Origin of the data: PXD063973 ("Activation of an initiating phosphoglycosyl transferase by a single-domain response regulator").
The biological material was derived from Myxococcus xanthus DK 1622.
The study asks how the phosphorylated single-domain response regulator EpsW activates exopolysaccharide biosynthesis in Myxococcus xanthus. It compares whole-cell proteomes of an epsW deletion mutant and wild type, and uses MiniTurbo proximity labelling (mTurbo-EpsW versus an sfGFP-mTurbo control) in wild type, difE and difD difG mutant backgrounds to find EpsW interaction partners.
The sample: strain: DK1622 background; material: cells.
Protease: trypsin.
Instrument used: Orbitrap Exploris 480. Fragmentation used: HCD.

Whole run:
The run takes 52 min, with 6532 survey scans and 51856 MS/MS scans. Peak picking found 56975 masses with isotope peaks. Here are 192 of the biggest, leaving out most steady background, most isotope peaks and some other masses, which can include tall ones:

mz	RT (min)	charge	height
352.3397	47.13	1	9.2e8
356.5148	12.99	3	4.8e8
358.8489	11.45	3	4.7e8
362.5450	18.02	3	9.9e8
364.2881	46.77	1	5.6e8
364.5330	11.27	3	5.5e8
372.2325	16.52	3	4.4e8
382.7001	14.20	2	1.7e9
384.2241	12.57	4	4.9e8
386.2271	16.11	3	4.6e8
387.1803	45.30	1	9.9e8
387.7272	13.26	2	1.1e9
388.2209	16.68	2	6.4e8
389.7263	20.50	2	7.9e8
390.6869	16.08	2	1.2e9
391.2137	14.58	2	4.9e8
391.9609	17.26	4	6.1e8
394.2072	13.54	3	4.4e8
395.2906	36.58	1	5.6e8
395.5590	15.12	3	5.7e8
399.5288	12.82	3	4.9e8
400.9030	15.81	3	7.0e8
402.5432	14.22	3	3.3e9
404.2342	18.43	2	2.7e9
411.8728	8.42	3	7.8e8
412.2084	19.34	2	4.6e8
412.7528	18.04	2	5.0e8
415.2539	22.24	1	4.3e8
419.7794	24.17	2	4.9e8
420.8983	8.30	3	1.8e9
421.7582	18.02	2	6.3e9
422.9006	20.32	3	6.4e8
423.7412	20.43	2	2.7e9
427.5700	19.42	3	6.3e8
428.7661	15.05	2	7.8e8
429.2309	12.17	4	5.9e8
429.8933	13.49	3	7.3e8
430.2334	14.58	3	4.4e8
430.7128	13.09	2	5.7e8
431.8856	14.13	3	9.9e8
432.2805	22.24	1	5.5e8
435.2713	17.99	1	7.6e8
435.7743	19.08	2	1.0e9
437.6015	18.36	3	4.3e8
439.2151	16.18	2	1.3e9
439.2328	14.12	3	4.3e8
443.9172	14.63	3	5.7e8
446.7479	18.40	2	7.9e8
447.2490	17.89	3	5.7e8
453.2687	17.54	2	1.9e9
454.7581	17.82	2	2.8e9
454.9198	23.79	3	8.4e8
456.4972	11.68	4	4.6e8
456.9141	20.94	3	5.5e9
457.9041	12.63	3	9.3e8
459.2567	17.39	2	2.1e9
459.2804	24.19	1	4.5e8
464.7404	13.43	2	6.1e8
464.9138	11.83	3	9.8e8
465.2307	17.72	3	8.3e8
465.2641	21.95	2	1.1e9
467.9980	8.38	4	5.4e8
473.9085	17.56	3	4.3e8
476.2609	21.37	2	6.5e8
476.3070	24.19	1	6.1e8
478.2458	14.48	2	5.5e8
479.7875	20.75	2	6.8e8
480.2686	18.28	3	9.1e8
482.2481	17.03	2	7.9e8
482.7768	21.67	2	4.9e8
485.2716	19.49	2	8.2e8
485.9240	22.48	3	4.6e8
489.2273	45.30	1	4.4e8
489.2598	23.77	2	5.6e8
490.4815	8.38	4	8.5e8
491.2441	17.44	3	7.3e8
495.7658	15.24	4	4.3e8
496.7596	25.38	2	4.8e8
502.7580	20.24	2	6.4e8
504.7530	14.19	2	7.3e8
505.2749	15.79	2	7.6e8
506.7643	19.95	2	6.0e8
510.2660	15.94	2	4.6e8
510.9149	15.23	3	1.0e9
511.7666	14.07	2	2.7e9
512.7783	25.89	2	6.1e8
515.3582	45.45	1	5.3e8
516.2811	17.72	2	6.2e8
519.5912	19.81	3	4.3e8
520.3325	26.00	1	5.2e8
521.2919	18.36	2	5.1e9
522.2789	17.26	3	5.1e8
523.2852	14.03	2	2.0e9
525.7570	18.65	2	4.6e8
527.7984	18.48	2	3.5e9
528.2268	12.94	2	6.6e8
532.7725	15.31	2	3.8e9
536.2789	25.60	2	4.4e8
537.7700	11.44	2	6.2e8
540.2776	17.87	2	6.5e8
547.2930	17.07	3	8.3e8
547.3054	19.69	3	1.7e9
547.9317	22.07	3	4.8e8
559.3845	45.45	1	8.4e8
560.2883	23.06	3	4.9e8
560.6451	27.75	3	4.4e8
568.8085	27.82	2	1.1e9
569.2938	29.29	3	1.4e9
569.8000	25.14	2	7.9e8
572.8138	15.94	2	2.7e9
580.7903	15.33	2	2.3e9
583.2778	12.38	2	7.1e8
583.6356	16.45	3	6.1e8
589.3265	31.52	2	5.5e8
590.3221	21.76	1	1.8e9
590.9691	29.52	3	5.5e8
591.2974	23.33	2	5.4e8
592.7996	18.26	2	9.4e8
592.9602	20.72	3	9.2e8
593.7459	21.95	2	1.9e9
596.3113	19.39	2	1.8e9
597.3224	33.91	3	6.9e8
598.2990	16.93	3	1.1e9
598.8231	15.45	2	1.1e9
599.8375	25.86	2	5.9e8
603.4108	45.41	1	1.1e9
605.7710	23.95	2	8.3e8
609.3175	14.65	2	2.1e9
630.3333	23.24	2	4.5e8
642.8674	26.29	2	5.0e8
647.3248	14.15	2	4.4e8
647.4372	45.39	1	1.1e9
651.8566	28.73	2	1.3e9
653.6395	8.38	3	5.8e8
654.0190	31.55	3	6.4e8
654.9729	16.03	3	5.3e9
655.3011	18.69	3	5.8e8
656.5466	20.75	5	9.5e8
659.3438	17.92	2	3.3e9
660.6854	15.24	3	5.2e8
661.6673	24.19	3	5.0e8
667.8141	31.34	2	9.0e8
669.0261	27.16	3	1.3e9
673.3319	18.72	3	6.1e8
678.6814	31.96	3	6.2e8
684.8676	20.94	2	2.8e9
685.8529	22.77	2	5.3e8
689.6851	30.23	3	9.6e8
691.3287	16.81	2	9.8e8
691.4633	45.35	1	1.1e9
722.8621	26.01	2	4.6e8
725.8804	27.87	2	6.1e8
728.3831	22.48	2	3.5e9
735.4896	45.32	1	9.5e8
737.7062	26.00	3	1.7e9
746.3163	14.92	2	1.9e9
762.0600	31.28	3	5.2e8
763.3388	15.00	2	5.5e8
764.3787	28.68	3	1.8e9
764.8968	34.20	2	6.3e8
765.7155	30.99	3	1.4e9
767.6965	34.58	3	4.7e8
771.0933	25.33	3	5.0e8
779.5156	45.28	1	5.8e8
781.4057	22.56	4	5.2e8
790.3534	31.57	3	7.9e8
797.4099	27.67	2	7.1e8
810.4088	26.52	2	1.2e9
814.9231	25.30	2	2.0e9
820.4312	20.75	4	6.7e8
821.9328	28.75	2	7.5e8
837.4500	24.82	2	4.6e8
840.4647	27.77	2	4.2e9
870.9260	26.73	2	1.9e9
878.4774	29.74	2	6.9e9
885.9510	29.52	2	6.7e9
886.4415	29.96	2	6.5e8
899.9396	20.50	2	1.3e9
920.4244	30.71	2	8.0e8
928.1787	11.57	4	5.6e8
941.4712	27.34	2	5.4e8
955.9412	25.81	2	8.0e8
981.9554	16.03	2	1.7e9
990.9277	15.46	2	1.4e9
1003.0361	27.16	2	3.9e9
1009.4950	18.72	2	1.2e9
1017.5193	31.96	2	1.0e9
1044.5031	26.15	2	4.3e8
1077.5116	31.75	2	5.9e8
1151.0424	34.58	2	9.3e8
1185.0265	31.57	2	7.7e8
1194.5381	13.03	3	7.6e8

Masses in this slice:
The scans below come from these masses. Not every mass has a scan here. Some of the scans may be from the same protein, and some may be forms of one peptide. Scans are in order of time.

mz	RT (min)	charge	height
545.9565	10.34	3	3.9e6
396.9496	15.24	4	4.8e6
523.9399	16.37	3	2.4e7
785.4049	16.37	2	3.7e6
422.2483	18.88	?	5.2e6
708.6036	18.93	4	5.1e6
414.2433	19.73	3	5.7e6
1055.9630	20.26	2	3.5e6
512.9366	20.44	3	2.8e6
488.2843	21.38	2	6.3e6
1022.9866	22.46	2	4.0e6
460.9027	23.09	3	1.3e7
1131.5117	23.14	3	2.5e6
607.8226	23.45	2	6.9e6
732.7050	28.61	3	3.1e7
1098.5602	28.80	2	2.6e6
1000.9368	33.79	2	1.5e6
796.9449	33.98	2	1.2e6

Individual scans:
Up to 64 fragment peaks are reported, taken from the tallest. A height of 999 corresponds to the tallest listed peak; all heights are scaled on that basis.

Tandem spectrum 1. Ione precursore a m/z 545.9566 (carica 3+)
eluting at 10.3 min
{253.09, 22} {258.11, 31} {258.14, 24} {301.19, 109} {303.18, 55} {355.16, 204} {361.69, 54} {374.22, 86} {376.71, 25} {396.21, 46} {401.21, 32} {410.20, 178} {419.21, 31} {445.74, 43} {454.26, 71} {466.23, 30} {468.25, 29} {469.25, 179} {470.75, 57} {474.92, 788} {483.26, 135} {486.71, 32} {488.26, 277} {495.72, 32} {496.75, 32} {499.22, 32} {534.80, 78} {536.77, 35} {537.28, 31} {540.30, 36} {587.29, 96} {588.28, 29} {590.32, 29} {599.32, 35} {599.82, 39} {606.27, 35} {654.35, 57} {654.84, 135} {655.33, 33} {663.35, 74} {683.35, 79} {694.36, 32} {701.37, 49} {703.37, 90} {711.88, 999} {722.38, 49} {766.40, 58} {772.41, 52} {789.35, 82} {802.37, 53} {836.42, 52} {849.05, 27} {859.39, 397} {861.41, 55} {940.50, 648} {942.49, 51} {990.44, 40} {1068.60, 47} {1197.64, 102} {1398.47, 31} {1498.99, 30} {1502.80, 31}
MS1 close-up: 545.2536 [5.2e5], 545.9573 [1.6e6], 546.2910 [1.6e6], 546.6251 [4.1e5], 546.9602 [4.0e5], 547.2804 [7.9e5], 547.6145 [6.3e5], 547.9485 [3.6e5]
Peptide matches:
* NVPQEKPAANVNAGAR | confident, 99%
Protein: Serine/threonine-protein kinase pkn6 (pkn6, P54738)
Assigned peaks:
{253.09, 22} [none] {258.11, 31} [int. QE] {258.14, 24} [int. EK] {301.19, 109} [none] {303.18, 55} [y3] {355.16, 204} [int. PQE] {361.69, 54} [none] {374.22, 86} [y4] {376.71, 25} [none] {396.21, 46} [none] {401.21, 32} [none] {410.20, 178} [none] {419.21, 31} [none] {445.74, 43} [none] {454.26, 71} [none] {466.23, 30} [none] {468.25, 29} [b9(2+)] {469.25, 179} [none] {470.75, 57} [y10(2+)] {474.92, 788} [y14(3+)] {483.26, 135} [int. PQEK] {486.71, 32} [none] {488.26, 277} [y5] {495.72, 32} [none] {496.75, 32} [none] {499.22, 32} [none] {534.80, 78} [y11(2+)] {536.77, 35} [none] {537.28, 31} [none] {540.30, 36} [none] {587.29, 96} [none] {588.28, 29} [none] {590.32, 29} [y12-18(2+)] {599.32, 35} [y12(2+)] {599.82, 39} [y12(2+) iso1] {606.27, 35} [none] {654.35, 57} [y13-18(2+)] {654.84, 135} [y13-17(2+)] {655.33, 33} [none] {663.35, 74} [y13(2+)] {683.35, 79} [none] {694.36, 32} [none] {701.37, 49} [y7] {703.37, 90} [y14-17(2+)] {711.88, 999} [y14(2+)] {722.38, 49} [b15-18(2+)] {766.40, 58} [none] {772.41, 52} [y8] {789.35, 82} [none] {802.37, 53} [none] {836.42, 52} [none] {849.05, 27} [none] {859.39, 397} [none] {861.41, 55} [none] {940.50, 648} [y10] {942.49, 51} [none] {990.44, 40} [none] {1068.60, 47} [y11] {1197.64, 102} [y12] {1398.47, 31} [none] {1498.99, 30} [none] {1502.80, 31} [none]

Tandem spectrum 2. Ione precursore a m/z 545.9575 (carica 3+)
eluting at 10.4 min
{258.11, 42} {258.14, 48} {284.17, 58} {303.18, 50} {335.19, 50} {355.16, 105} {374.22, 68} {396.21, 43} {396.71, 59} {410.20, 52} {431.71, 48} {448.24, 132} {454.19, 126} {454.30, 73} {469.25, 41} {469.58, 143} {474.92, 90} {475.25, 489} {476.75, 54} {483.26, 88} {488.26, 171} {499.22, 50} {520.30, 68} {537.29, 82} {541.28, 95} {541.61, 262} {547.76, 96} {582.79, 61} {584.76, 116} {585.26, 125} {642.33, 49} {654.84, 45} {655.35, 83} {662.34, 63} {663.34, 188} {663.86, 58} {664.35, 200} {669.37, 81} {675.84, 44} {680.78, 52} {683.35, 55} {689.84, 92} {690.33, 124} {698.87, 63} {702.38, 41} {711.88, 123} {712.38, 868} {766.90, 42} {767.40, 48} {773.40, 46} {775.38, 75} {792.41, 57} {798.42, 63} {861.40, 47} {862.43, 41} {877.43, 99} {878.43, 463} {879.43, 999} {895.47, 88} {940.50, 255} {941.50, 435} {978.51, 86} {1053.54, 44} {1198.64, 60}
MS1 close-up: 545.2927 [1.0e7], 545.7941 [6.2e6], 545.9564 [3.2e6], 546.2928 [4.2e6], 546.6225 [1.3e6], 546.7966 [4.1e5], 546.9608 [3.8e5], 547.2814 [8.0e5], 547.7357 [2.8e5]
Same precursor as scan 1 and at about the same time. The peaks in common include that scan's y3, y4, y5, y10, y14(2+) and y14(3+).
Peptide matches:
* NVPQEKPAANVNAGAR | fairly confident, 90%
Protein: Serine/threonine-protein kinase pkn6 (pkn6, P54738)
Assigned peaks:
{258.11, 42} [none] {258.14, 48} [none] {284.17, 58} [none] {303.18, 50} [y3] {335.19, 50} [none] {355.16, 105} [none] {374.22, 68} [y4] {396.21, 43} [none] {396.71, 59} [none] {410.20, 52} [none] {431.71, 48} [none] {448.24, 132} [none] {454.19, 126} [none] {454.30, 73} [none] {469.25, 41} [none] {469.58, 143} [none] {474.92, 90} [y14(3+)] {475.25, 489} [none] {476.75, 54} [none] {483.26, 88} [none] {488.26, 171} [y5] {499.22, 50} [none] {520.30, 68} [none] {537.29, 82} [none] {541.28, 95} [none] {541.61, 262} [none] {547.76, 96} [none] {582.79, 61} [none] {584.76, 116} [none] {585.26, 125} [none] {642.33, 49} [none] {654.84, 45} [y13-17(2+)] {655.35, 83} [none] {662.34, 63} [none] {663.34, 188} [none] {663.86, 58} [none] {664.35, 200} [none] {669.37, 81} [none] {675.84, 44} [none] {680.78, 52} [none] {683.35, 55} [none] {689.84, 92} [none] {690.33, 124} [none] {698.87, 63} [none] {702.38, 41} [none] {711.88, 123} [y14(2+)] {712.38, 868} [none] {766.90, 42} [none] {767.40, 48} [none] {773.40, 46} [none] {775.38, 75} [none] {792.41, 57} [none] {798.42, 63} [none] {861.40, 47} [none] {862.43, 41} [none] {877.43, 99} [none] {878.43, 463} [none] {879.43, 999} [none] {895.47, 88} [none] {940.50, 255} [y10] {941.50, 435} [none] {978.51, 86} [none] {1053.54, 44} [none] {1198.64, 60} [none]
Likely also present: LKTIQTGPEGQTVHK, charge 3, m/z 546.31; its peaks: y2 284.17, y6 669.37, y7 798.42, y8 895.47, y10 1053.54

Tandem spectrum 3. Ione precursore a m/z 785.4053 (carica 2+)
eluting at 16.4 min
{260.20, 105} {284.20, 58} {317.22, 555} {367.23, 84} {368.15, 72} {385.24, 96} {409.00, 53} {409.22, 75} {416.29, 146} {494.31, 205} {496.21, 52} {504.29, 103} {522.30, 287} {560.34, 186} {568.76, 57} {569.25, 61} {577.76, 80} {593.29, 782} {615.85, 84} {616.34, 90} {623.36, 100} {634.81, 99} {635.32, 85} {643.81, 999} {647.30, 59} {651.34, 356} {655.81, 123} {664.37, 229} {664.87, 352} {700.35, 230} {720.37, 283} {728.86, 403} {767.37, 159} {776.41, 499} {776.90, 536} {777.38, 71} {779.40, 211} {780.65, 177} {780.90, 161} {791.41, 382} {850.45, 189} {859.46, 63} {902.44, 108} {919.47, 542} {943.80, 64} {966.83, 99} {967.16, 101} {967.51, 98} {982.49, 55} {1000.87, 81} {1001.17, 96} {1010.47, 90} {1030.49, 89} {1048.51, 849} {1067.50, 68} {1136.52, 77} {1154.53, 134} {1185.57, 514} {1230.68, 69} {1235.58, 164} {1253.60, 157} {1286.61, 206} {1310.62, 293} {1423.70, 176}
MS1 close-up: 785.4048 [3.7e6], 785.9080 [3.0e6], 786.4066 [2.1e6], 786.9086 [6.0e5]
Peptide matches:
* LGITHEQAC[+57.0215]GSVGLK | confident, 99%
Protein: 3'(2'),5-bisphosphonucleoside 3'(2')-phosphohydrolase (MXAN_2369, Q1D9T4)
Assigned peaks:
{260.20, 105} [y2] {284.20, 58} [b3] {317.22, 555} [y3] {367.23, 84} [b4-18] {368.15, 72} [int. THE] {385.24, 96} [b4] {409.00, 53} [none] {409.22, 75} [int. GITH] {416.29, 146} [y4] {494.31, 205} [a5] {496.21, 52} [none] {504.29, 103} [b5-18] {522.30, 287} [b5] {560.34, 186} [y6] {568.76, 57} [b11-18(2+)] {569.25, 61} [b11-17(2+)] {577.76, 80} [b11(2+)] {593.29, 782} [y11(2+)] {615.85, 84} [none] {616.34, 90} [none] {623.36, 100} [none] {634.81, 99} [y12-18(2+)] {635.32, 85} [none] {643.81, 999} [y12(2+)] {647.30, 59} [b13-17(2+)] {651.34, 356} [b6] {655.81, 123} [b13(2+)] {664.37, 229} [none] {664.87, 352} [none] {700.35, 230} [y13(2+)] {720.37, 283} [y7] {728.86, 403} [y14(2+)] {767.37, 159} [none] {776.41, 499} [p-18(2+)] {776.90, 536} [p-17(2+)] {777.38, 71} [none] {779.40, 211} [b7] {780.65, 177} [none] {780.90, 161} [none] {791.41, 382} [y8] {850.45, 189} [b8] {859.46, 63} [none] {902.44, 108} [y9-17] {919.47, 542} [y9] {943.80, 64} [none] {966.83, 99} [none] {967.16, 101} [none] {967.51, 98} [none] {982.49, 55} [none] {1000.87, 81} [none] {1001.17, 96} [none] {1010.47, 90} [b9] {1030.49, 89} [y10-18] {1048.51, 849} [y10] {1067.50, 68} [b10] {1136.52, 77} [b11-18] {1154.53, 134} [b11] {1185.57, 514} [y11] {1230.68, 69} [none] {1235.58, 164} [b12-18] {1253.60, 157} [b12] {1286.61, 206} [y12] {1310.62, 293} [b13] {1423.70, 176} [b14]

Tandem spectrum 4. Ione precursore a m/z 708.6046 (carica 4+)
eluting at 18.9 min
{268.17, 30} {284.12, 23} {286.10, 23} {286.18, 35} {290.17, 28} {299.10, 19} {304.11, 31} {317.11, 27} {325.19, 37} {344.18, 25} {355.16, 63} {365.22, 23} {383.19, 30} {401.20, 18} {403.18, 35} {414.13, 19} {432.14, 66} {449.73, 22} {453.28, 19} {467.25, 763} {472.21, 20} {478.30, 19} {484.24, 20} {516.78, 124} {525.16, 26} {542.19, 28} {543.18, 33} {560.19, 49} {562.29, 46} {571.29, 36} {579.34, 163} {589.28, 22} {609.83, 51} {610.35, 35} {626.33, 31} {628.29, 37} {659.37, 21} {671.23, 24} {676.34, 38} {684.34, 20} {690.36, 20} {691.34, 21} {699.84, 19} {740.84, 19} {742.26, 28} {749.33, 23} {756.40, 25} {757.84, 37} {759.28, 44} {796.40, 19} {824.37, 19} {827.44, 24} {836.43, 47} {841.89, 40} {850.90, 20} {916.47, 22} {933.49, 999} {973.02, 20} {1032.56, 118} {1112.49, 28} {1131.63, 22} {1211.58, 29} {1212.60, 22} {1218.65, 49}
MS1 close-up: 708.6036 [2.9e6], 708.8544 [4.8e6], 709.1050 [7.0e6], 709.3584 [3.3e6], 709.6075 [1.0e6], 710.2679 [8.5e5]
Peptide matches:
* DSNDGAQAKPQVSTDVSVVPQEPHVAR | confident, 99%
Protein: Serine/threonine-protein kinase pkn6 (pkn6, P54738)
Assigned peaks:
{268.17, 30} [int. VSV-18] {284.12, 23} [none] {286.10, 23} [int. STD-18] {286.18, 35} [int. VSV] {290.17, 28} [y5(2+)] {299.10, 19} [b3-18] {304.11, 31} [int. STD] {317.11, 27} [b3] {325.19, 37} [int. PQV] {344.18, 25} [none] {355.16, 63} [int. PQE] {365.22, 23} [none] {383.19, 30} [none] {401.20, 18} [int. DVSV] {403.18, 35} [int. VSTD] {414.13, 19} [b4-18] {432.14, 66} [b4] {449.73, 22} [none] {453.28, 19} [int. KPQV] {467.25, 763} [y8(2+)] {472.21, 20} [none] {478.30, 19} [none] {484.24, 20} [none] {516.78, 124} [y9(2+)] {525.16, 26} [none] {542.19, 28} [b6-18] {543.18, 33} [b6-17] {560.19, 49} [b6] {562.29, 46} [none] {571.29, 36} [none] {579.34, 163} [y5] {589.28, 22} [none] {609.83, 51} [y11(2+)] {610.35, 35} [none] {626.33, 31} [none] {628.29, 37} [int. PQVSTD] {659.37, 21} [y12(2+)] {671.23, 24} [b7-17] {676.34, 38} [none] {684.34, 20} [none] {690.36, 20} [y6-18] {691.34, 21} [y6-17] {699.84, 19} [none] {740.84, 19} [none] {742.26, 28} [b8-17] {749.33, 23} [b15-17(2+)] {756.40, 25} [none] {757.84, 37} [b15(2+)] {759.28, 44} [b8] {796.40, 19} [none] {824.37, 19} [none] {827.44, 24} [none] {836.43, 47} [y7] {841.89, 40} [b17-18(2+)] {850.90, 20} [b17(2+)] {916.47, 22} [y8-17] {933.49, 999} [y8] {973.02, 20} [y18(2+)] {1032.56, 118} [y9] {1112.49, 28} [b11] {1131.63, 22} [y10] {1211.58, 29} [b12] {1212.60, 22} [none] {1218.65, 49} [y11]

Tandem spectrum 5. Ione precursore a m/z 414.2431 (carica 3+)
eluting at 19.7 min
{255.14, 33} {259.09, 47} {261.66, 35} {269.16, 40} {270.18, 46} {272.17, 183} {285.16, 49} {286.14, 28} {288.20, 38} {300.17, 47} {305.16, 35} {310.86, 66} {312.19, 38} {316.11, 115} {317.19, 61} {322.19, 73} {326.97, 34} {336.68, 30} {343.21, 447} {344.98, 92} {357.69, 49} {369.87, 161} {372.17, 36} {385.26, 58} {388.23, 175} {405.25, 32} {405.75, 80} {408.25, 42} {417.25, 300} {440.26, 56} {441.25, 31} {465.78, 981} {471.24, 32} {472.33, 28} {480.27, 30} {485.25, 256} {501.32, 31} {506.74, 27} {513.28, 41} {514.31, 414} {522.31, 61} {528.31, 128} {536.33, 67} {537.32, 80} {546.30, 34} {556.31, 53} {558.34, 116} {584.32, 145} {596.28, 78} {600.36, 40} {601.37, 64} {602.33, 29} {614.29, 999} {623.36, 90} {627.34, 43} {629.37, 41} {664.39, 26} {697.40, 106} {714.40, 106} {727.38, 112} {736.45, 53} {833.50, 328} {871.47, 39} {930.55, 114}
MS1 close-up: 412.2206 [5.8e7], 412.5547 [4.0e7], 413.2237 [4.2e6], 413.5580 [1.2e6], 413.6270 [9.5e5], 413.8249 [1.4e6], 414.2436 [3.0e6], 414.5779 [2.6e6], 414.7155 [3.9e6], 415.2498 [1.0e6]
Peptide matches:
* VNPPPLTHLPR | confident, 99%
Protein: Serine/threonine-protein kinase pkn6 (pkn6, P54738)
Assigned peaks:
{255.14, 33} [y2-17] {259.09, 47} [none] {261.66, 35} [y4(2+)] {269.16, 40} [none] {270.18, 46} [none] {272.17, 183} [y2] {285.16, 49} [none] {286.14, 28} [none] {288.20, 38} [none] {300.17, 47} [none] {305.16, 35} [none] {310.86, 66} [y8(3+)] {312.19, 38} [y5(2+)] {316.11, 115} [none] {317.19, 61} [none] {322.19, 73} [none] {326.97, 34} [none] {336.68, 30} [none] {343.21, 447} [y9(3+)] {344.98, 92} [none] {357.69, 49} [none] {369.87, 161} [none] {372.17, 36} [none] {385.26, 58} [y3] {388.23, 175} [none] {405.25, 32} [int. PPPL] {405.75, 80} [none] {408.25, 42} [none] {417.25, 300} [y7(2+)] {440.26, 56} [none] {441.25, 31} [none] {465.78, 981} [y8(2+)] {471.24, 32} [none] {472.33, 28} [none] {480.27, 30} [none] {485.25, 256} [none] {501.32, 31} [none] {506.74, 27} [none] {513.28, 41} [none] {514.31, 414} [y9(2+)] {522.31, 61} [y4] {528.31, 128} [none] {536.33, 67} [none] {537.32, 80} [none] {546.30, 34} [none] {556.31, 53} [none] {558.34, 116} [none] {584.32, 145} [none] {596.28, 78} [none] {600.36, 40} [b6-18] {601.37, 64} [none] {602.33, 29} [none] {614.29, 999} [none] {623.36, 90} [y5] {627.34, 43} [none] {629.37, 41} [none] {664.39, 26} [none] {697.40, 106} [none] {714.40, 106} [none] {727.38, 112} [none] {736.45, 53} [y6] {833.50, 328} [y7] {871.47, 39} [none] {930.55, 114} [y8]

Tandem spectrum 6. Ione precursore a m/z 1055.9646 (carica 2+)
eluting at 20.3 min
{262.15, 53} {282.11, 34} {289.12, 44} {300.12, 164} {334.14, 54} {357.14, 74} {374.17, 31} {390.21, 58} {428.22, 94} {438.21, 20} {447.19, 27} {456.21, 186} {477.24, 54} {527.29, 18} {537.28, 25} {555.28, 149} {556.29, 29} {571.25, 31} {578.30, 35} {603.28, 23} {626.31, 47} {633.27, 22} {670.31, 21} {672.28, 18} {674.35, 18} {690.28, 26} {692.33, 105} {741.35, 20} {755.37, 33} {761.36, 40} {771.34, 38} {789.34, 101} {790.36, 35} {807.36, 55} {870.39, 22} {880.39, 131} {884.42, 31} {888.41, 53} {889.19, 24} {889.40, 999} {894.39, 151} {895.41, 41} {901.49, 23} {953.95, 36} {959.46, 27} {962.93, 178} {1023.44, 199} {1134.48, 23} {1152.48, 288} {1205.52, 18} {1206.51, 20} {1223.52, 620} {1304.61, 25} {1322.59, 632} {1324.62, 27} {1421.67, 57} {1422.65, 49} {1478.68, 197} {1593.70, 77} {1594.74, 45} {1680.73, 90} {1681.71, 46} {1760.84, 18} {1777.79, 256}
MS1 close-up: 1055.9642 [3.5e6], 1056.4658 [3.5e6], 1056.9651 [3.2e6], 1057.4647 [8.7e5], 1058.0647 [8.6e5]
Peptide matches:
* DAFPSDGVVAEESDNTSGASR | confident, 99%
Protein: 3'(2'),5-bisphosphonucleoside 3'(2')-phosphohydrolase (MXAN_2369, Q1D9T4)
Assigned peaks:
{262.15, 53} [y2] {282.11, 34} [int. PSD-18] {289.12, 44} [none] {300.12, 164} [int. PSD] {334.14, 54} [b3] {357.14, 74} [int. PSDG] {374.17, 31} [none] {390.21, 58} [y4] {428.22, 94} [none] {438.21, 20} [none] {447.19, 27} [int. FPSD] {456.21, 186} [int. PSDGV] {477.24, 54} [y5] {527.29, 18} [none] {537.28, 25} [none] {555.28, 149} [int. PSDGVV] {556.29, 29} [none] {571.25, 31} [none] {578.30, 35} [none] {603.28, 23} [none] {626.31, 47} [none] {633.27, 22} [none] {670.31, 21} [none] {672.28, 18} [none] {674.35, 18} [none] {690.28, 26} [b7] {692.33, 105} [y7] {741.35, 20} [none] {755.37, 33} [none] {761.36, 40} [none] {771.34, 38} [none] {789.34, 101} [b8] {790.36, 35} [none] {807.36, 55} [y8] {870.39, 22} [b9-18] {880.39, 131} [y18-18(2+)] {884.42, 31} [none] {888.41, 53} [b9] {889.19, 24} [none] {889.40, 999} [y18(2+)] {894.39, 151} [y9] {895.41, 41} [none] {901.49, 23} [none] {953.95, 36} [none] {959.46, 27} [b10] {962.93, 178} [y19(2+)] {1023.44, 199} [y10] {1134.48, 23} [y11-18] {1152.48, 288} [y11] {1205.52, 18} [none] {1206.51, 20} [none] {1223.52, 620} [y12] {1304.61, 25} [none] {1322.59, 632} [y13] {1324.62, 27} [none] {1421.67, 57} [y14] {1422.65, 49} [none] {1478.68, 197} [y15] {1593.70, 77} [y16] {1594.74, 45} [none] {1680.73, 90} [y17] {1681.71, 46} [none] {1760.84, 18} [none] {1777.79, 256} [y18]

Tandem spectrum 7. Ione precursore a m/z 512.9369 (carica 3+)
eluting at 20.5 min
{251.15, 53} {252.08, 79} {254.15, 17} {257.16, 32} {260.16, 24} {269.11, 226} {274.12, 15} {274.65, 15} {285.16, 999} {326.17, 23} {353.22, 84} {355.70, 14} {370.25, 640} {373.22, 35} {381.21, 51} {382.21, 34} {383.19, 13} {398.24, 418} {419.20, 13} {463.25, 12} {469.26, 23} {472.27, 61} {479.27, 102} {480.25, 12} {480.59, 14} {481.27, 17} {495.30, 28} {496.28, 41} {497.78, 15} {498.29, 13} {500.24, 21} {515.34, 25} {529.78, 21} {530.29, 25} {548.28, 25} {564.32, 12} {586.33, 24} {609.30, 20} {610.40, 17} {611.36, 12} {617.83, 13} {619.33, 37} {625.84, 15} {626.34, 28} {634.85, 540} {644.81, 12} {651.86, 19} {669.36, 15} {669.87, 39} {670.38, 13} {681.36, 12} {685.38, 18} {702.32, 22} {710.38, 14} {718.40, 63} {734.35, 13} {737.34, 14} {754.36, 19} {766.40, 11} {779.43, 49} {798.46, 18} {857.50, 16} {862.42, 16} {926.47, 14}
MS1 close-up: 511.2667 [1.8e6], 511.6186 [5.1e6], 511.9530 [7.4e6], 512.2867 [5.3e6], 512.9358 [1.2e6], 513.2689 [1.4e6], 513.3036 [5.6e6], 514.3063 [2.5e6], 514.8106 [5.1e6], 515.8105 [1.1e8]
Peptide matches:
* MHPLDAELDIARR | fairly confident, 90%
Protein: 3'(2'),5-bisphosphonucleoside 3'(2')-phosphohydrolase (MXAN_2369, Q1D9T4)
Assigned peaks:
{251.15, 53} [none] {252.08, 79} [none] {254.15, 17} [none] {257.16, 32} [none] {260.16, 24} [none] {269.11, 226} [b2] {274.12, 15} [none] {274.65, 15} [none] {285.16, 999} [none] {326.17, 23} [int. PLD] {353.22, 84} [none] {355.70, 14} [none] {370.25, 640} [none] {373.22, 35} [none] {381.21, 51} [none] {382.21, 34} [none] {383.19, 13} [none] {398.24, 418} [none] {419.20, 13} [none] {463.25, 12} [none] {469.26, 23} [y12(3+)] {472.27, 61} [y8(2+)] {479.27, 102} [none] {480.25, 12} [none] {480.59, 14} [none] {481.27, 17} [none] {495.30, 28} [none] {496.28, 41} [none] {497.78, 15} [none] {498.29, 13} [none] {500.24, 21} [none] {515.34, 25} [y4] {529.78, 21} [y9(2+)] {530.29, 25} [none] {548.28, 25} [none] {564.32, 12} [none] {586.33, 24} [y10(2+)] {609.30, 20} [none] {610.40, 17} [none] {611.36, 12} [none] {617.83, 13} [none] {619.33, 37} [none] {625.84, 15} [y11-18(2+)] {626.34, 28} [y11-17(2+)] {634.85, 540} [y11(2+)] {644.81, 12} [none] {651.86, 19} [none] {669.36, 15} [none] {669.87, 39} [none] {670.38, 13} [none] {681.36, 12} [none] {685.38, 18} [none] {702.32, 22} [none] {710.38, 14} [none] {718.40, 63} [none] {734.35, 13} [none] {737.34, 14} [none] {754.36, 19} [none] {766.40, 11} [none] {779.43, 49} [none] {798.46, 18} [none] {857.50, 16} [none] {862.42, 16} [none] {926.47, 14} [none]

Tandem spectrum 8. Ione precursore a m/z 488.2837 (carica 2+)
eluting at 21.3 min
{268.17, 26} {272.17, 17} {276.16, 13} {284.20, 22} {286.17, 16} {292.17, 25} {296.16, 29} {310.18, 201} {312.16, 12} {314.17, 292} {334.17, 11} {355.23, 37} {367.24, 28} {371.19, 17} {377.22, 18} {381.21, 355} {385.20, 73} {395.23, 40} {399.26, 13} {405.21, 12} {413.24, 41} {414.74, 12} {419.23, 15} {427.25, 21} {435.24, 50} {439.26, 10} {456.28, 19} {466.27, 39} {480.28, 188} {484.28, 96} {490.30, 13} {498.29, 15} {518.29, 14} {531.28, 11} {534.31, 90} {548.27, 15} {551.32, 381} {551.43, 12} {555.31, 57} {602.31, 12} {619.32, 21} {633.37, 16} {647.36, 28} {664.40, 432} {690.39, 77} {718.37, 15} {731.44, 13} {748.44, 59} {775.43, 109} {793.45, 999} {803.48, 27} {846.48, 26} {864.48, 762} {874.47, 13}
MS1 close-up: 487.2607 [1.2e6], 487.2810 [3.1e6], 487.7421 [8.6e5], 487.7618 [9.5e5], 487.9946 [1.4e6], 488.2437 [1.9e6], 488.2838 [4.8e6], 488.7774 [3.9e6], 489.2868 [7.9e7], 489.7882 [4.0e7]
Peptide matches:
* ATLGVVYRP | fairly confident, 85%
Protein: 3'(2'),5-bisphosphonucleoside 3'(2')-phosphohydrolase (MXAN_2369, Q1D9T4)
Assigned peaks:
{268.17, 26} [b3-18] {272.17, 17} [y2] {276.16, 13} [none] {284.20, 22} [none] {286.17, 16} [b3] {292.17, 25} [none] {296.16, 29} [none] {310.18, 201} [none] {312.16, 12} [none] {314.17, 292} [none] {334.17, 11} [none] {355.23, 37} [none] {367.24, 28} [none] {371.19, 17} [none] {377.22, 18} [none] {381.21, 355} [none] {385.20, 73} [none] {395.23, 40} [none] {399.26, 13} [none] {405.21, 12} [none] {413.24, 41} [none] {414.74, 12} [none] {419.23, 15} [none] {427.25, 21} [none] {435.24, 50} [y3] {439.26, 10} [none] {456.28, 19} [none] {466.27, 39} [none] {480.28, 188} [none] {484.28, 96} [none] {490.30, 13} [none] {498.29, 15} [none] {518.29, 14} [none] {531.28, 11} [none] {534.31, 90} [y4] {548.27, 15} [none] {551.32, 381} [none] {551.43, 12} [none] {555.31, 57} [none] {602.31, 12} [none] {619.32, 21} [none] {633.37, 16} [y5] {647.36, 28} [none] {664.40, 432} [none] {690.39, 77} [y6] {718.37, 15} [none] {731.44, 13} [none] {748.44, 59} [none] {775.43, 109} [none] {793.45, 999} [none] {803.48, 27} [y7] {846.48, 26} [none] {864.48, 762} [none] {874.47, 13} [none]

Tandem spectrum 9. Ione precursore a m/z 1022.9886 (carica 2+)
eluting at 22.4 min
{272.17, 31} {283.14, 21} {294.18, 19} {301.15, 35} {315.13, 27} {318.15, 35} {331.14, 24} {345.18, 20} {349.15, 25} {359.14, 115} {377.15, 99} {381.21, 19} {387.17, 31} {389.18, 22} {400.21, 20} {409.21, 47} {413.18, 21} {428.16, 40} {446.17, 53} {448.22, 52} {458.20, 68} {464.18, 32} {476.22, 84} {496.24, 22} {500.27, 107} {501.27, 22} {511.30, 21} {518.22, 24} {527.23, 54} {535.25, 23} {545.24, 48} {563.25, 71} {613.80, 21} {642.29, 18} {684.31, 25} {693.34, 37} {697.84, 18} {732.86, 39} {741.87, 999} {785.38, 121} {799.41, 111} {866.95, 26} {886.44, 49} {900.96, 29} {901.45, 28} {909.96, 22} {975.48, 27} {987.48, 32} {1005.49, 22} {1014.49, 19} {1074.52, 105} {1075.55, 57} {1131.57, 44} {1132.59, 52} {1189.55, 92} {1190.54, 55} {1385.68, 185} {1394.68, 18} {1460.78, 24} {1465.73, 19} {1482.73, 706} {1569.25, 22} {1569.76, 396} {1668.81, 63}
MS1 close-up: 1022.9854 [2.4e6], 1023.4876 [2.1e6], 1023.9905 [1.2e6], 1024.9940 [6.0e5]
Peptide matches:
* SASMVSPPVDSTSPTTPMPR | confident, 99%
Protein: Serine/threonine-protein kinase pkn6 (pkn6, P54738)
Assigned peaks:
{272.17, 31} [y2] {283.14, 21} [none] {294.18, 19} [int. PPV] {301.15, 35} [none] {315.13, 27} [none] {318.15, 35} [int. SMV] {331.14, 24} [none] {345.18, 20} [none] {349.15, 25} [a4] {359.14, 115} [b4-18] {377.15, 99} [b4] {381.21, 19} [int. VSPP] {387.17, 31} [none] {389.18, 22} [int. ASMV] {400.21, 20} [none] {409.21, 47} [int. PPVD] {413.18, 21} [none] {428.16, 40} [none] {446.17, 53} [none] {448.22, 52} [a5] {458.20, 68} [b5-18] {464.18, 32} [none] {476.22, 84} [b5] {496.24, 22} [int. PPVDS] {500.27, 107} [none] {501.27, 22} [none] {511.30, 21} [none] {518.22, 24} [none] {527.23, 54} [none] {535.25, 23} [a6] {545.24, 48} [b6-18] {563.25, 71} [b6] {613.80, 21} [none] {642.29, 18} [b7-18] {684.31, 25} [none] {693.34, 37} [y13(2+)] {697.84, 18} [none] {732.86, 39} [y14-18(2+)] {741.87, 999} [y14(2+)] {785.38, 121} [y15(2+)] {799.41, 111} [y7] {866.95, 26} [none] {886.44, 49} [y8] {900.96, 29} [none] {901.45, 28} [none] {909.96, 22} [none] {975.48, 27} [none] {987.48, 32} [none] {1005.49, 22} [none] {1014.49, 19} [none] {1074.52, 105} [y10] {1075.55, 57} [none] {1131.57, 44} [none] {1132.59, 52} [none] {1189.55, 92} [y11] {1190.54, 55} [none] {1385.68, 185} [y13] {1394.68, 18} [none] {1460.78, 24} [none] {1465.73, 19} [none] {1482.73, 706} [y14] {1569.25, 22} [none] {1569.76, 396} [y15] {1668.81, 63} [none]

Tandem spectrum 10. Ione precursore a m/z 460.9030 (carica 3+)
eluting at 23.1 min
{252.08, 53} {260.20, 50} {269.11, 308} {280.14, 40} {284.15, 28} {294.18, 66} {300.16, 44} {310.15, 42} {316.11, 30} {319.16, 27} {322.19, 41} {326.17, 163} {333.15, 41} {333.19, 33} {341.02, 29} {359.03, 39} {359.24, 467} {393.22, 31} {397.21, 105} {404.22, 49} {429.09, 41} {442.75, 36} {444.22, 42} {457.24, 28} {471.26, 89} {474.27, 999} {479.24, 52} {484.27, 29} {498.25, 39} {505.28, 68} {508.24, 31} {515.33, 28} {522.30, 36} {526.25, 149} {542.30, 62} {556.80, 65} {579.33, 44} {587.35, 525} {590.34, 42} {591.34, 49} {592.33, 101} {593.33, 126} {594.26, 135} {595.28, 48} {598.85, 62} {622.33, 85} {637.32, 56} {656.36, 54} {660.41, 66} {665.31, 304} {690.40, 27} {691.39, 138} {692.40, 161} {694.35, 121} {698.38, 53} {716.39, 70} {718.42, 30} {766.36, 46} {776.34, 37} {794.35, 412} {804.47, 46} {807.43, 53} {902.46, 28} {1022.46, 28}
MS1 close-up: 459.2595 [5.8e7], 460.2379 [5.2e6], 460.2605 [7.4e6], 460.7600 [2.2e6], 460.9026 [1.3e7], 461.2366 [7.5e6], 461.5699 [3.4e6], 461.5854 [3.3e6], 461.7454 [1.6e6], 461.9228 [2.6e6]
Relative to scan 7, the neutral mass is about 156.10 Da lighter. Recurring here: scan 7's b2. Shifted by that mass, divided by the ion's charge: scan 7's y4 to 359.24 (y3 here), y11(2+) to 556.80 (y10(2+) here).
Peptide matches:
* MHPLDAELDIAR | confident, 99%
Protein: 3'(2'),5-bisphosphonucleoside 3'(2')-phosphohydrolase (MXAN_2369, Q1D9T4)
Assigned peaks:
{252.08, 53} [none] {260.20, 50} [none] {269.11, 308} [b2] {280.14, 40} [none] {284.15, 28} [none] {294.18, 66} [y5(2+)] {300.16, 44} [int. LDA] {310.15, 42} [none] {316.11, 30} [int. DAE] {319.16, 27} [none] {322.19, 41} [none] {326.17, 163} [int. PLD] {333.15, 41} [none] {333.19, 33} [none] {341.02, 29} [none] {359.03, 39} [none] {359.24, 467} [y3] {393.22, 31} [none] {397.21, 105} [int. PLDA] {404.22, 49} [none] {429.09, 41} [none] {442.75, 36} [none] {444.22, 42} [none] {457.24, 28} [y4-17] {471.26, 89} [none] {474.27, 999} [y4] {479.24, 52} [b4] {484.27, 29} [none] {498.25, 39} [none] {505.28, 68} [none] {508.24, 31} [none] {515.33, 28} [none] {522.30, 36} [none] {526.25, 149} [int. PLDAE] {542.30, 62} [none] {556.80, 65} [y10(2+)] {579.33, 44} [none] {587.35, 525} [y5] {590.34, 42} [none] {591.34, 49} [none] {592.33, 101} [none] {593.33, 126} [none] {594.26, 135} [none] {595.28, 48} [none] {598.85, 62} [none] {622.33, 85} [none] {637.32, 56} [a6] {656.36, 54} [none] {660.41, 66} [none] {665.31, 304} [b6] {690.40, 27} [none] {691.39, 138} [none] {692.40, 161} [none] {694.35, 121} [none] {698.38, 53} [y6-18] {716.39, 70} [y6] {718.42, 30} [none] {766.36, 46} [a7] {776.34, 37} [b7-18] {794.35, 412} [b7] {804.47, 46} [none] {807.43, 53} [none] {902.46, 28} [y8] {1022.46, 28} [b9]

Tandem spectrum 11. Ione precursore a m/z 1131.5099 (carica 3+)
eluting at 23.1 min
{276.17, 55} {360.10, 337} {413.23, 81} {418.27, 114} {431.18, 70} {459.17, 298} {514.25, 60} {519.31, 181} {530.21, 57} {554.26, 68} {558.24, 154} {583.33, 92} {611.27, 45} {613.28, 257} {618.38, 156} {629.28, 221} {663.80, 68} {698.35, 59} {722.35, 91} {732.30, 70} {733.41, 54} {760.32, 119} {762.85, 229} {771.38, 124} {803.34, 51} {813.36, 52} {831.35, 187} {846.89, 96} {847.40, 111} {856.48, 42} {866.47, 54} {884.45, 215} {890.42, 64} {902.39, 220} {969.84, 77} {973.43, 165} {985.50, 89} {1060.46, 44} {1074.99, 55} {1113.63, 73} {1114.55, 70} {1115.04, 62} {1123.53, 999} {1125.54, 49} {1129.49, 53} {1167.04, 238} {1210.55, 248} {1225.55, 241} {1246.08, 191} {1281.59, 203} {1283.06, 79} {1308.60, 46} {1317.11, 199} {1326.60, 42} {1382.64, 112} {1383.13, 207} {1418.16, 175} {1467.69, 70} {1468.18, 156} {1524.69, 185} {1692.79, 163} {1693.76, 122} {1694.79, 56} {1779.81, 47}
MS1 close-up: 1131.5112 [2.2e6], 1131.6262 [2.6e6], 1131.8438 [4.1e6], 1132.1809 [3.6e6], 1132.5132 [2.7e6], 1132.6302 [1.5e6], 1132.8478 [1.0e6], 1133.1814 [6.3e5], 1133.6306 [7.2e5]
Peptide matches:
* DEDVVAMAAASSPPSGGASPAPTTPEDADDAVHTR | confident, 99%
Protein: Serine/threonine-protein kinase pkn6 (pkn6, P54738)
Assigned peaks:
{276.17, 55} [y2] {360.10, 337} [b3] {413.23, 81} [y3] {418.27, 114} [none] {431.18, 70} [a4] {459.17, 298} [b4] {514.25, 60} [none] {519.31, 181} [none] {530.21, 57} [none] {554.26, 68} [none] {558.24, 154} [b5] {583.33, 92} [y5] {611.27, 45} [b6-18] {613.28, 257} [y11(2+)] {618.38, 156} [none] {629.28, 221} [b6] {663.80, 68} [y12(2+)] {698.35, 59} [y6] {722.35, 91} [none] {732.30, 70} [none] {733.41, 54} [none] {760.32, 119} [b7] {762.85, 229} [y14(2+)] {771.38, 124} [none] {803.34, 51} [none] {813.36, 52} [none] {831.35, 187} [b8] {846.89, 96} [y16(2+)] {847.40, 111} [none] {856.48, 42} [none] {866.47, 54} [none] {884.45, 215} [none] {890.42, 64} [y17(2+)] {902.39, 220} [b9] {969.84, 77} [none] {973.43, 165} [b10] {985.50, 89} [none] {1060.46, 44} [b11] {1074.99, 55} [y22(2+)] {1113.63, 73} [none] {1114.55, 70} [none] {1115.04, 62} [none] {1123.53, 999} [y23(2+)] {1125.54, 49} [none] {1129.49, 53} [b12-18] {1167.04, 238} [y24(2+)] {1210.55, 248} [y25(2+)] {1225.55, 241} [y11] {1246.08, 191} [y26(2+)] {1281.59, 203} [y27(2+)] {1283.06, 79} [none] {1308.60, 46} [y12-18] {1317.11, 199} [y28(2+)] {1326.60, 42} [y12] {1382.64, 112} [y29(2+)] {1383.13, 207} [y29(2+) iso1] {1418.16, 175} [y30(2+)] {1467.69, 70} [y31(2+)] {1468.18, 156} [y31(2+) iso1] {1524.69, 185} [y14] {1692.79, 163} [y16] {1693.76, 122} [none] {1694.79, 56} [none] {1779.81, 47} [y17]

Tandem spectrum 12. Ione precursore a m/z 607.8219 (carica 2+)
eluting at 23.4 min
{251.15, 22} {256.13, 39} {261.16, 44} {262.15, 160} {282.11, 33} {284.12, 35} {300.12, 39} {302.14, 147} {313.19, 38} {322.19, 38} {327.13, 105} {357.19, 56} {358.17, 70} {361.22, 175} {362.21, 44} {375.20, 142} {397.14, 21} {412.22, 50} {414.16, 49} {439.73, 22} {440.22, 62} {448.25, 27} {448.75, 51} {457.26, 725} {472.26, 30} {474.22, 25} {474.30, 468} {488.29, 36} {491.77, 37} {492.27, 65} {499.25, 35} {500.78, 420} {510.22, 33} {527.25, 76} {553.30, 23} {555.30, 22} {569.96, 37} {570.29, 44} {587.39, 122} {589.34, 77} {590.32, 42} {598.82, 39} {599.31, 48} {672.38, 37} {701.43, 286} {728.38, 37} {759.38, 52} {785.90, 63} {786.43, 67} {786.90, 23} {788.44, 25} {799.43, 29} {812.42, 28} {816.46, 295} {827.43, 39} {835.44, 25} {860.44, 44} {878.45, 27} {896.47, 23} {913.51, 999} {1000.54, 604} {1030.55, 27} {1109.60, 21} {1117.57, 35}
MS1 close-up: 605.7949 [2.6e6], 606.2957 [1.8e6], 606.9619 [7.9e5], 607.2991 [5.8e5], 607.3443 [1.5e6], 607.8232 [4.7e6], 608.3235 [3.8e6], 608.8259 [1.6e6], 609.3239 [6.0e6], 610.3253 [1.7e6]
Peptide matches:
* DVSPDNILVSR | confident, 99%
Protein: Serine/threonine-protein kinase pkn6 (pkn6, P54738)
Assigned peaks:
{251.15, 22} [none] {256.13, 39} [none] {261.16, 44} [none] {262.15, 160} [y2] {282.11, 33} [int. SPD-18] {284.12, 35} [b3-18] {300.12, 39} [int. SPD] {302.14, 147} [b3] {313.19, 38} [none] {322.19, 38} [none] {327.13, 105} [int. PDN] {357.19, 56} [none] {358.17, 70} [none] {361.22, 175} [y3] {362.21, 44} [none] {375.20, 142} [none] {397.14, 21} [none] {412.22, 50} [none] {414.16, 49} [int. SPDN] {439.73, 22} [none] {440.22, 62} [int. PDNI] {448.25, 27} [y8-18(2+)] {448.75, 51} [y8-17(2+)] {457.26, 725} [y8(2+)] {472.26, 30} [none] {474.22, 25} [none] {474.30, 468} [y4] {488.29, 36} [none] {491.77, 37} [y9-18(2+)] {492.27, 65} [y9-17(2+)] {499.25, 35} [none] {500.78, 420} [y9(2+)] {510.22, 33} [none] {527.25, 76} [none] {553.30, 23} [int. PDNIL] {555.30, 22} [none] {569.96, 37} [none] {570.29, 44} [none] {587.39, 122} [y5] {589.34, 77} [none] {590.32, 42} [none] {598.82, 39} [p-18(2+)] {599.31, 48} [p-17(2+)] {672.38, 37} [none] {701.43, 286} [y6] {728.38, 37} [none] {759.38, 52} [none] {785.90, 63} [none] {786.43, 67} [none] {786.90, 23} [none] {788.44, 25} [none] {799.43, 29} [y7-17] {812.42, 28} [none] {816.46, 295} [y7] {827.43, 39} [none] {835.44, 25} [none] {860.44, 44} [none] {878.45, 27} [none] {896.47, 23} [none] {913.51, 999} [y8] {1000.54, 604} [y9] {1030.55, 27} [none] {1109.60, 21} [none] {1117.57, 35} [none]

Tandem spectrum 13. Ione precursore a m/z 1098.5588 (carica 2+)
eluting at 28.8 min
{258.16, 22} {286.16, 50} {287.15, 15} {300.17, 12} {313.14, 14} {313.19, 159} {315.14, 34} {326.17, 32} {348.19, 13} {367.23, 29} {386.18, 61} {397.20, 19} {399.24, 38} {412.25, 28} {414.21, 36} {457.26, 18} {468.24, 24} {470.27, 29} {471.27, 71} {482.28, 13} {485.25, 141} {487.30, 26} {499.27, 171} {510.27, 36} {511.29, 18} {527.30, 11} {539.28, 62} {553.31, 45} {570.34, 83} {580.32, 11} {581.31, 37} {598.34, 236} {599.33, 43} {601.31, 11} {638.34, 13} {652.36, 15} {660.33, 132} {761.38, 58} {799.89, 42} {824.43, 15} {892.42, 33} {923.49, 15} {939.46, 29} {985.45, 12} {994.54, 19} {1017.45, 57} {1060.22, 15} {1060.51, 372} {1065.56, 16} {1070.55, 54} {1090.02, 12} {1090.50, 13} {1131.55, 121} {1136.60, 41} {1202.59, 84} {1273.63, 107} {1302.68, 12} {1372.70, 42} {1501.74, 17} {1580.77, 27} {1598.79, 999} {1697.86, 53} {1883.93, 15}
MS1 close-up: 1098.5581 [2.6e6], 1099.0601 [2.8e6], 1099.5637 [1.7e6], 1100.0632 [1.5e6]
Peptide matches:
* IAQWVPEVAAAPAMTPSQGGSK | confident, 99%
Protein: Serine/threonine-protein kinase pkn6 (pkn6, P54738)
Assigned peaks:
{258.16, 22} [int. WV-28] {286.16, 50} [int. WV] {287.15, 15} [int. QW-28] {300.17, 12} [none] {313.14, 14} [none] {313.19, 159} [b3] {315.14, 34} [int. QW] {326.17, 32} [int. VPE] {348.19, 13} [y4] {367.23, 29} [none] {386.18, 61} [int. AQW] {397.20, 19} [none] {399.24, 38} [none] {412.25, 28} [none] {414.21, 36} [int. QWV] {457.26, 18} [none] {468.24, 24} [int. PEVAA] {470.27, 29} [none] {471.27, 71} [a4] {482.28, 13} [none] {485.25, 141} [int. AQWV] {487.30, 26} [none] {499.27, 171} [b4] {510.27, 36} [none] {511.29, 18} [none] {527.30, 11} [none] {539.28, 62} [int. PEVAAA] {553.31, 45} [none] {570.34, 83} [a5] {580.32, 11} [b5-18] {581.31, 37} [b5-17] {598.34, 236} [b5] {599.33, 43} [none] {601.31, 11} [none] {638.34, 13} [none] {652.36, 15} [none] {660.33, 132} [y7] {761.38, 58} [y8] {799.89, 42} [y17(2+)] {824.43, 15} [b7] {892.42, 33} [y9] {923.49, 15} [b8] {939.46, 29} [none] {985.45, 12} [none] {994.54, 19} [b9] {1017.45, 57} [none] {1060.22, 15} [none] {1060.51, 372} [y11] {1065.56, 16} [b10] {1070.55, 54} [none] {1090.02, 12} [none] {1090.50, 13} [none] {1131.55, 121} [y12] {1136.60, 41} [b11] {1202.59, 84} [y13] {1273.63, 107} [y14] {1302.68, 12} [none] {1372.70, 42} [y15] {1501.74, 17} [y16] {1580.77, 27} [y17-18] {1598.79, 999} [y17] {1697.86, 53} [y18] {1883.93, 15} [y19]

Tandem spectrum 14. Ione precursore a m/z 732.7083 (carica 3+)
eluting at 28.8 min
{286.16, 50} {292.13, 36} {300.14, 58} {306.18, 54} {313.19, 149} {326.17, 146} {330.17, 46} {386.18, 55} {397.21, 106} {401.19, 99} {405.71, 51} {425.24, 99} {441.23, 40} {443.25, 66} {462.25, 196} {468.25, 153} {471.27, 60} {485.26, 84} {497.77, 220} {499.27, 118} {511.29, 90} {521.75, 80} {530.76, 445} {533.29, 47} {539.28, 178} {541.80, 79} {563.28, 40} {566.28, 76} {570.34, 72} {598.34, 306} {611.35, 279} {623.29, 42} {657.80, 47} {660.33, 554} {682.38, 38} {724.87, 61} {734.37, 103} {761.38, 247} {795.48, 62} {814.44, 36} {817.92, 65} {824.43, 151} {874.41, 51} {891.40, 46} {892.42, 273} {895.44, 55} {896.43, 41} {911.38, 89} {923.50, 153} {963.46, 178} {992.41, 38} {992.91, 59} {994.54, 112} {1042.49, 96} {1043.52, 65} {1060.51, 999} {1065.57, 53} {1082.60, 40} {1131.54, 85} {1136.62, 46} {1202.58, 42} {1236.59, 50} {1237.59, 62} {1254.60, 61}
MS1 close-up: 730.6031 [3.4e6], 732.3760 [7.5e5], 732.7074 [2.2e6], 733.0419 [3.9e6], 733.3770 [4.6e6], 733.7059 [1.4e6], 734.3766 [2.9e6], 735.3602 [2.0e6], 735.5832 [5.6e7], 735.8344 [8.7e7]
Same neutral mass as scan 13, at another charge and at about the same time. Shared peaks include scan 13's b10, b11, y7, y8, y9, y11, y12 and y13.
Peptide matches:
* IAQWVPEVAAAPAMTPSQGGSK | confident, 99%
Protein: Serine/threonine-protein kinase pkn6 (pkn6, P54738)
Assigned peaks:
{286.16, 50} [int. WV] {292.13, 36} [none] {300.14, 58} [int. PAM] {306.18, 54} [none] {313.19, 149} [b3] {326.17, 146} [int. VPE] {330.17, 46} [none] {386.18, 55} [int. AQW] {397.21, 106} [int. PEVA] {401.19, 99} [int. PAMT] {405.71, 51} [none] {425.24, 99} [int. VPEV] {441.23, 40} [none] {443.25, 66} [none] {462.25, 196} [none] {468.25, 153} [int. PEVAA] {471.27, 60} [a4] {485.26, 84} [none] {497.77, 220} [none] {499.27, 118} [b4] {511.29, 90} [none] {521.75, 80} [y11-18(2+)] {530.76, 445} [y11(2+)] {533.29, 47} [none] {539.28, 178} [int. PEVAAA] {541.80, 79} [none] {563.28, 40} [y6] {566.28, 76} [y12(2+)] {570.34, 72} [none] {598.34, 306} [b5] {611.35, 279} [none] {623.29, 42} [none] {657.80, 47} [none] {660.33, 554} [y7] {682.38, 38} [none] {724.87, 61} [none] {734.37, 103} [none] {761.38, 247} [y8] {795.48, 62} [none] {814.44, 36} [none] {817.92, 65} [none] {824.43, 151} [b7] {874.41, 51} [y9-18] {891.40, 46} [none] {892.42, 273} [y9] {895.44, 55} [none] {896.43, 41} [none] {911.38, 89} [none] {923.50, 153} [b8] {963.46, 178} [y10] {992.41, 38} [none] {992.91, 59} [none] {994.54, 112} [b9] {1042.49, 96} [y11-18] {1043.52, 65} [none] {1060.51, 999} [y11] {1065.57, 53} [b10] {1082.60, 40} [none] {1131.54, 85} [y12] {1136.62, 46} [b11] {1202.58, 42} [y13] {1236.59, 50} [none] {1237.59, 62} [none] {1254.60, 61} [none]

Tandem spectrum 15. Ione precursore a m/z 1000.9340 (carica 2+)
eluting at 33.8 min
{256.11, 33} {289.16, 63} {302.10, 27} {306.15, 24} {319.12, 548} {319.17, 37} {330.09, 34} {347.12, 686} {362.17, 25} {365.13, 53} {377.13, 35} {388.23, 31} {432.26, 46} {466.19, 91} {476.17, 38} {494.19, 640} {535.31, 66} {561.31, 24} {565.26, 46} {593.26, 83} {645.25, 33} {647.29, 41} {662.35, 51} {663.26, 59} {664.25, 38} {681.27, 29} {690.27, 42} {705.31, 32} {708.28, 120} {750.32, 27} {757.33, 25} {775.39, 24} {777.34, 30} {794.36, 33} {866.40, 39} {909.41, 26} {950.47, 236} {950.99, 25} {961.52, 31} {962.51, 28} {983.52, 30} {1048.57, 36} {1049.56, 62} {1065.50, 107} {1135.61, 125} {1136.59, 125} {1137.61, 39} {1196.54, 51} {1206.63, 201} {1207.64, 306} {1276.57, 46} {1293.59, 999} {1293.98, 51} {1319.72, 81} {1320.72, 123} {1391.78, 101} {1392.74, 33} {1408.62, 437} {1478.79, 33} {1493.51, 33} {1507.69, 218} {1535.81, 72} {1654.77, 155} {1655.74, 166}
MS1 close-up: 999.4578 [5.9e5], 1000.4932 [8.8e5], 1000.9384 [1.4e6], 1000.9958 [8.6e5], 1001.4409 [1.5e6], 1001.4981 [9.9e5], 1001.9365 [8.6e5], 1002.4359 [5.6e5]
Peptide matches:
* C[+57.0215]WFVDPMDGTQEFVNR | confident, 99%
Protein: 3'(2'),5-bisphosphonucleoside 3'(2')-phosphohydrolase (MXAN_2369, Q1D9T4)
Assigned peaks:
{256.11, 33} [none] {289.16, 63} [y2] {302.10, 27} [none] {306.15, 24} [none] {319.12, 548} [a2] {319.17, 37} [none] {330.09, 34} [none] {347.12, 686} [b2] {362.17, 25} [int. FVD] {365.13, 53} [none] {377.13, 35} [none] {388.23, 31} [y3] {432.26, 46} [none] {466.19, 91} [a3] {476.17, 38} [b3-18] {494.19, 640} [b3] {535.31, 66} [y4] {561.31, 24} [none] {565.26, 46} [a4] {593.26, 83} [b4] {645.25, 33} [none] {647.29, 41} [y11(2+)] {662.35, 51} [none] {663.26, 59} [none] {664.25, 38} [none] {681.27, 29} [none] {690.27, 42} [b5-18] {705.31, 32} [none] {708.28, 120} [b5] {750.32, 27} [none] {757.33, 25} [none] {775.39, 24} [none] {777.34, 30} [none] {794.36, 33} [none] {866.40, 39} [none] {909.41, 26} [none] {950.47, 236} [y8] {950.99, 25} [none] {961.52, 31} [none] {962.51, 28} [none] {983.52, 30} [none] {1048.57, 36} [none] {1049.56, 62} [none] {1065.50, 107} [y9] {1135.61, 125} [none] {1136.59, 125} [none] {1137.61, 39} [none] {1196.54, 51} [y10] {1206.63, 201} [none] {1207.64, 306} [none] {1276.57, 46} [y11-17] {1293.59, 999} [y11] {1293.98, 51} [none] {1319.72, 81} [none] {1320.72, 123} [none] {1391.78, 101} [none] {1392.74, 33} [none] {1408.62, 437} [y12] {1478.79, 33} [none] {1493.51, 33} [none] {1507.69, 218} [y13] {1535.81, 72} [none] {1654.77, 155} [y14] {1655.74, 166} [none]
Likely also present: TFGC[+57.0215]GSAIASSSLVTEWVK, charge 2, m/z 1000.49; its peaks: y3 432.26, y5 662.35, b7 681.27, b8 794.36, y9 1048.57, y10 1135.61, y11 1206.63, y12 1319.72

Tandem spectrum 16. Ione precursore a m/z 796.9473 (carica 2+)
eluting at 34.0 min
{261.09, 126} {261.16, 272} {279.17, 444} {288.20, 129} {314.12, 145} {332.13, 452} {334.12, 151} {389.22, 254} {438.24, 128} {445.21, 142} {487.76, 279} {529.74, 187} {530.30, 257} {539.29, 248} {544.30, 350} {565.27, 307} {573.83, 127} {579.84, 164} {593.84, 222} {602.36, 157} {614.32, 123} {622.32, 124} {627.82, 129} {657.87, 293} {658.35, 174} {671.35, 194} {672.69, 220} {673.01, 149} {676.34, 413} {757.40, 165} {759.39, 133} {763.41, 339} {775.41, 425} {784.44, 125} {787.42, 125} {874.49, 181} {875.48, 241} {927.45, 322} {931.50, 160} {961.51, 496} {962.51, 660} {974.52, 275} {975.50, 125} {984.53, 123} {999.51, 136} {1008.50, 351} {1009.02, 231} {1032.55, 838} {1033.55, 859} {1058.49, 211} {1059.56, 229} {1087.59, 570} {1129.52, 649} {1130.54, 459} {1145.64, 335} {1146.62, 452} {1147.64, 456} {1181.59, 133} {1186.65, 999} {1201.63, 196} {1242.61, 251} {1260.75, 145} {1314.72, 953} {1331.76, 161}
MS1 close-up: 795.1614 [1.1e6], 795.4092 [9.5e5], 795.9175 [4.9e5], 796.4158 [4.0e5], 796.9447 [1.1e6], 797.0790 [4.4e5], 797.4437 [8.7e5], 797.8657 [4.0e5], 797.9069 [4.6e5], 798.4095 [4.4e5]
Peptide matches:
* LAAQLEHPNIVQIF | doubtful, 30%
Protein: Serine/threonine-protein kinase pkn6 (pkn6, P54738), if the peptide is right
Assigned peaks:
{261.09, 126} [none] {261.16, 272} [y2-18] {279.17, 444} [y2] {288.20, 129} [none] {314.12, 145} [none] {332.13, 452} [none] {334.12, 151} [none] {389.22, 254} [y3-18] {438.24, 128} [none] {445.21, 142} [none] {487.76, 279} [b9(2+)] {529.74, 187} [none] {530.30, 257} [none] {539.29, 248} [none] {544.30, 350} [b10(2+)] {565.27, 307} [none] {573.83, 127} [none] {579.84, 164} [none] {593.84, 222} [b11(2+)] {602.36, 157} [y5-17] {614.32, 123} [none] {622.32, 124} [none] {627.82, 129} [none] {657.87, 293} [b12(2+)] {658.35, 174} [none] {671.35, 194} [none] {672.69, 220} [none] {673.01, 149} [none] {676.34, 413} [none] {757.40, 165} [none] {759.39, 133} [none] {763.41, 339} [b7] {775.41, 425} [none] {784.44, 125} [none] {787.42, 125} [none] {874.49, 181} [none] {875.48, 241} [none] {927.45, 322} [none] {931.50, 160} [none] {961.51, 496} [none] {962.51, 660} [none] {974.52, 275} [b9] {975.50, 125} [none] {984.53, 123} [none] {999.51, 136} [none] {1008.50, 351} [none] {1009.02, 231} [none] {1032.55, 838} [none] {1033.55, 859} [none] {1058.49, 211} [none] {1059.56, 229} [none] {1087.59, 570} [b10] {1129.52, 649} [none] {1130.54, 459} [none] {1145.64, 335} [none] {1146.62, 452} [none] {1147.64, 456} [none] {1181.59, 133} [none] {1186.65, 999} [b11] {1201.63, 196} [none] {1242.61, 251} [none] {1260.75, 145} [none] {1314.72, 953} [b12] {1331.76, 161} [none]

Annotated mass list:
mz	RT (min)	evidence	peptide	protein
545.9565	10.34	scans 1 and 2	NVPQEKPAANVNAGAR	pkn6
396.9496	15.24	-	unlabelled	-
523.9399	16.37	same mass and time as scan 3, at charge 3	LGITHEQAC[+57.0215]GSVGLK	3'(2'),5-bisphosphonucleoside 3'(2')-phosphohydrolase (Q1D9T4)
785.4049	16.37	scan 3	LGITHEQAC[+57.0215]GSVGLK	3'(2'),5-bisphosphonucleoside 3'(2')-phosphohydrolase (Q1D9T4)
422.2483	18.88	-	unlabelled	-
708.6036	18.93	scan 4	DSNDGAQAKPQVSTDVSVVPQEPHVAR	pkn6
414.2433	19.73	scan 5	VNPPPLTHLPR	pkn6
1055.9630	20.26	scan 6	DAFPSDGVVAEESDNTSGASR	3'(2'),5-bisphosphonucleoside 3'(2')-phosphohydrolase (Q1D9T4)
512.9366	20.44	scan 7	MHPLDAELDIARR	3'(2'),5-bisphosphonucleoside 3'(2')-phosphohydrolase (Q1D9T4)
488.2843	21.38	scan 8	ATLGVVYRP	3'(2'),5-bisphosphonucleoside 3'(2')-phosphohydrolase (Q1D9T4)
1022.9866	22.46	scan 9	SASMVSPPVDSTSPTTPMPR	pkn6
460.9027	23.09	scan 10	MHPLDAELDIAR	3'(2'),5-bisphosphonucleoside 3'(2')-phosphohydrolase (Q1D9T4)
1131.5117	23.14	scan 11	DEDVVAMAAASSPPSGGASPAPTTPEDADDAVHTR	pkn6
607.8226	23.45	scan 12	DVSPDNILVSR	pkn6
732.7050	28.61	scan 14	IAQWVPEVAAAPAMTPSQGGSK	pkn6
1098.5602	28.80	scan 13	IAQWVPEVAAAPAMTPSQGGSK	pkn6
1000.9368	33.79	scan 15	C[+57.0215]WFVDPMDGTQEFVNR	3'(2'),5-bisphosphonucleoside 3'(2')-phosphohydrolase (Q1D9T4)
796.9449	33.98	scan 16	LAAQLEHPNIVQIF (only a guess)	pkn6, if the peptide is right

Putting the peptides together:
- Scans 1, 2, 4, 5, 9, 11, 12, 13 and 14: 7 peptides of Serine/threonine-protein kinase pkn6 (pkn6, P54738). These scans cover residues 143-153, 296-317, 330-349, 432-466, 514-524 and 535-577 of its 710 residues. Scan 16 may belong here too.
- Scans 3, 6, 7, 8, 10 and 15: 6 peptides of 3'(2'),5-bisphosphonucleoside 3'(2')-phosphohydrolase (MXAN_2369, Q1D9T4). These scans cover residues 1-13, 59-79, 83-98, 114-122 and 178-192 of its 277 residues.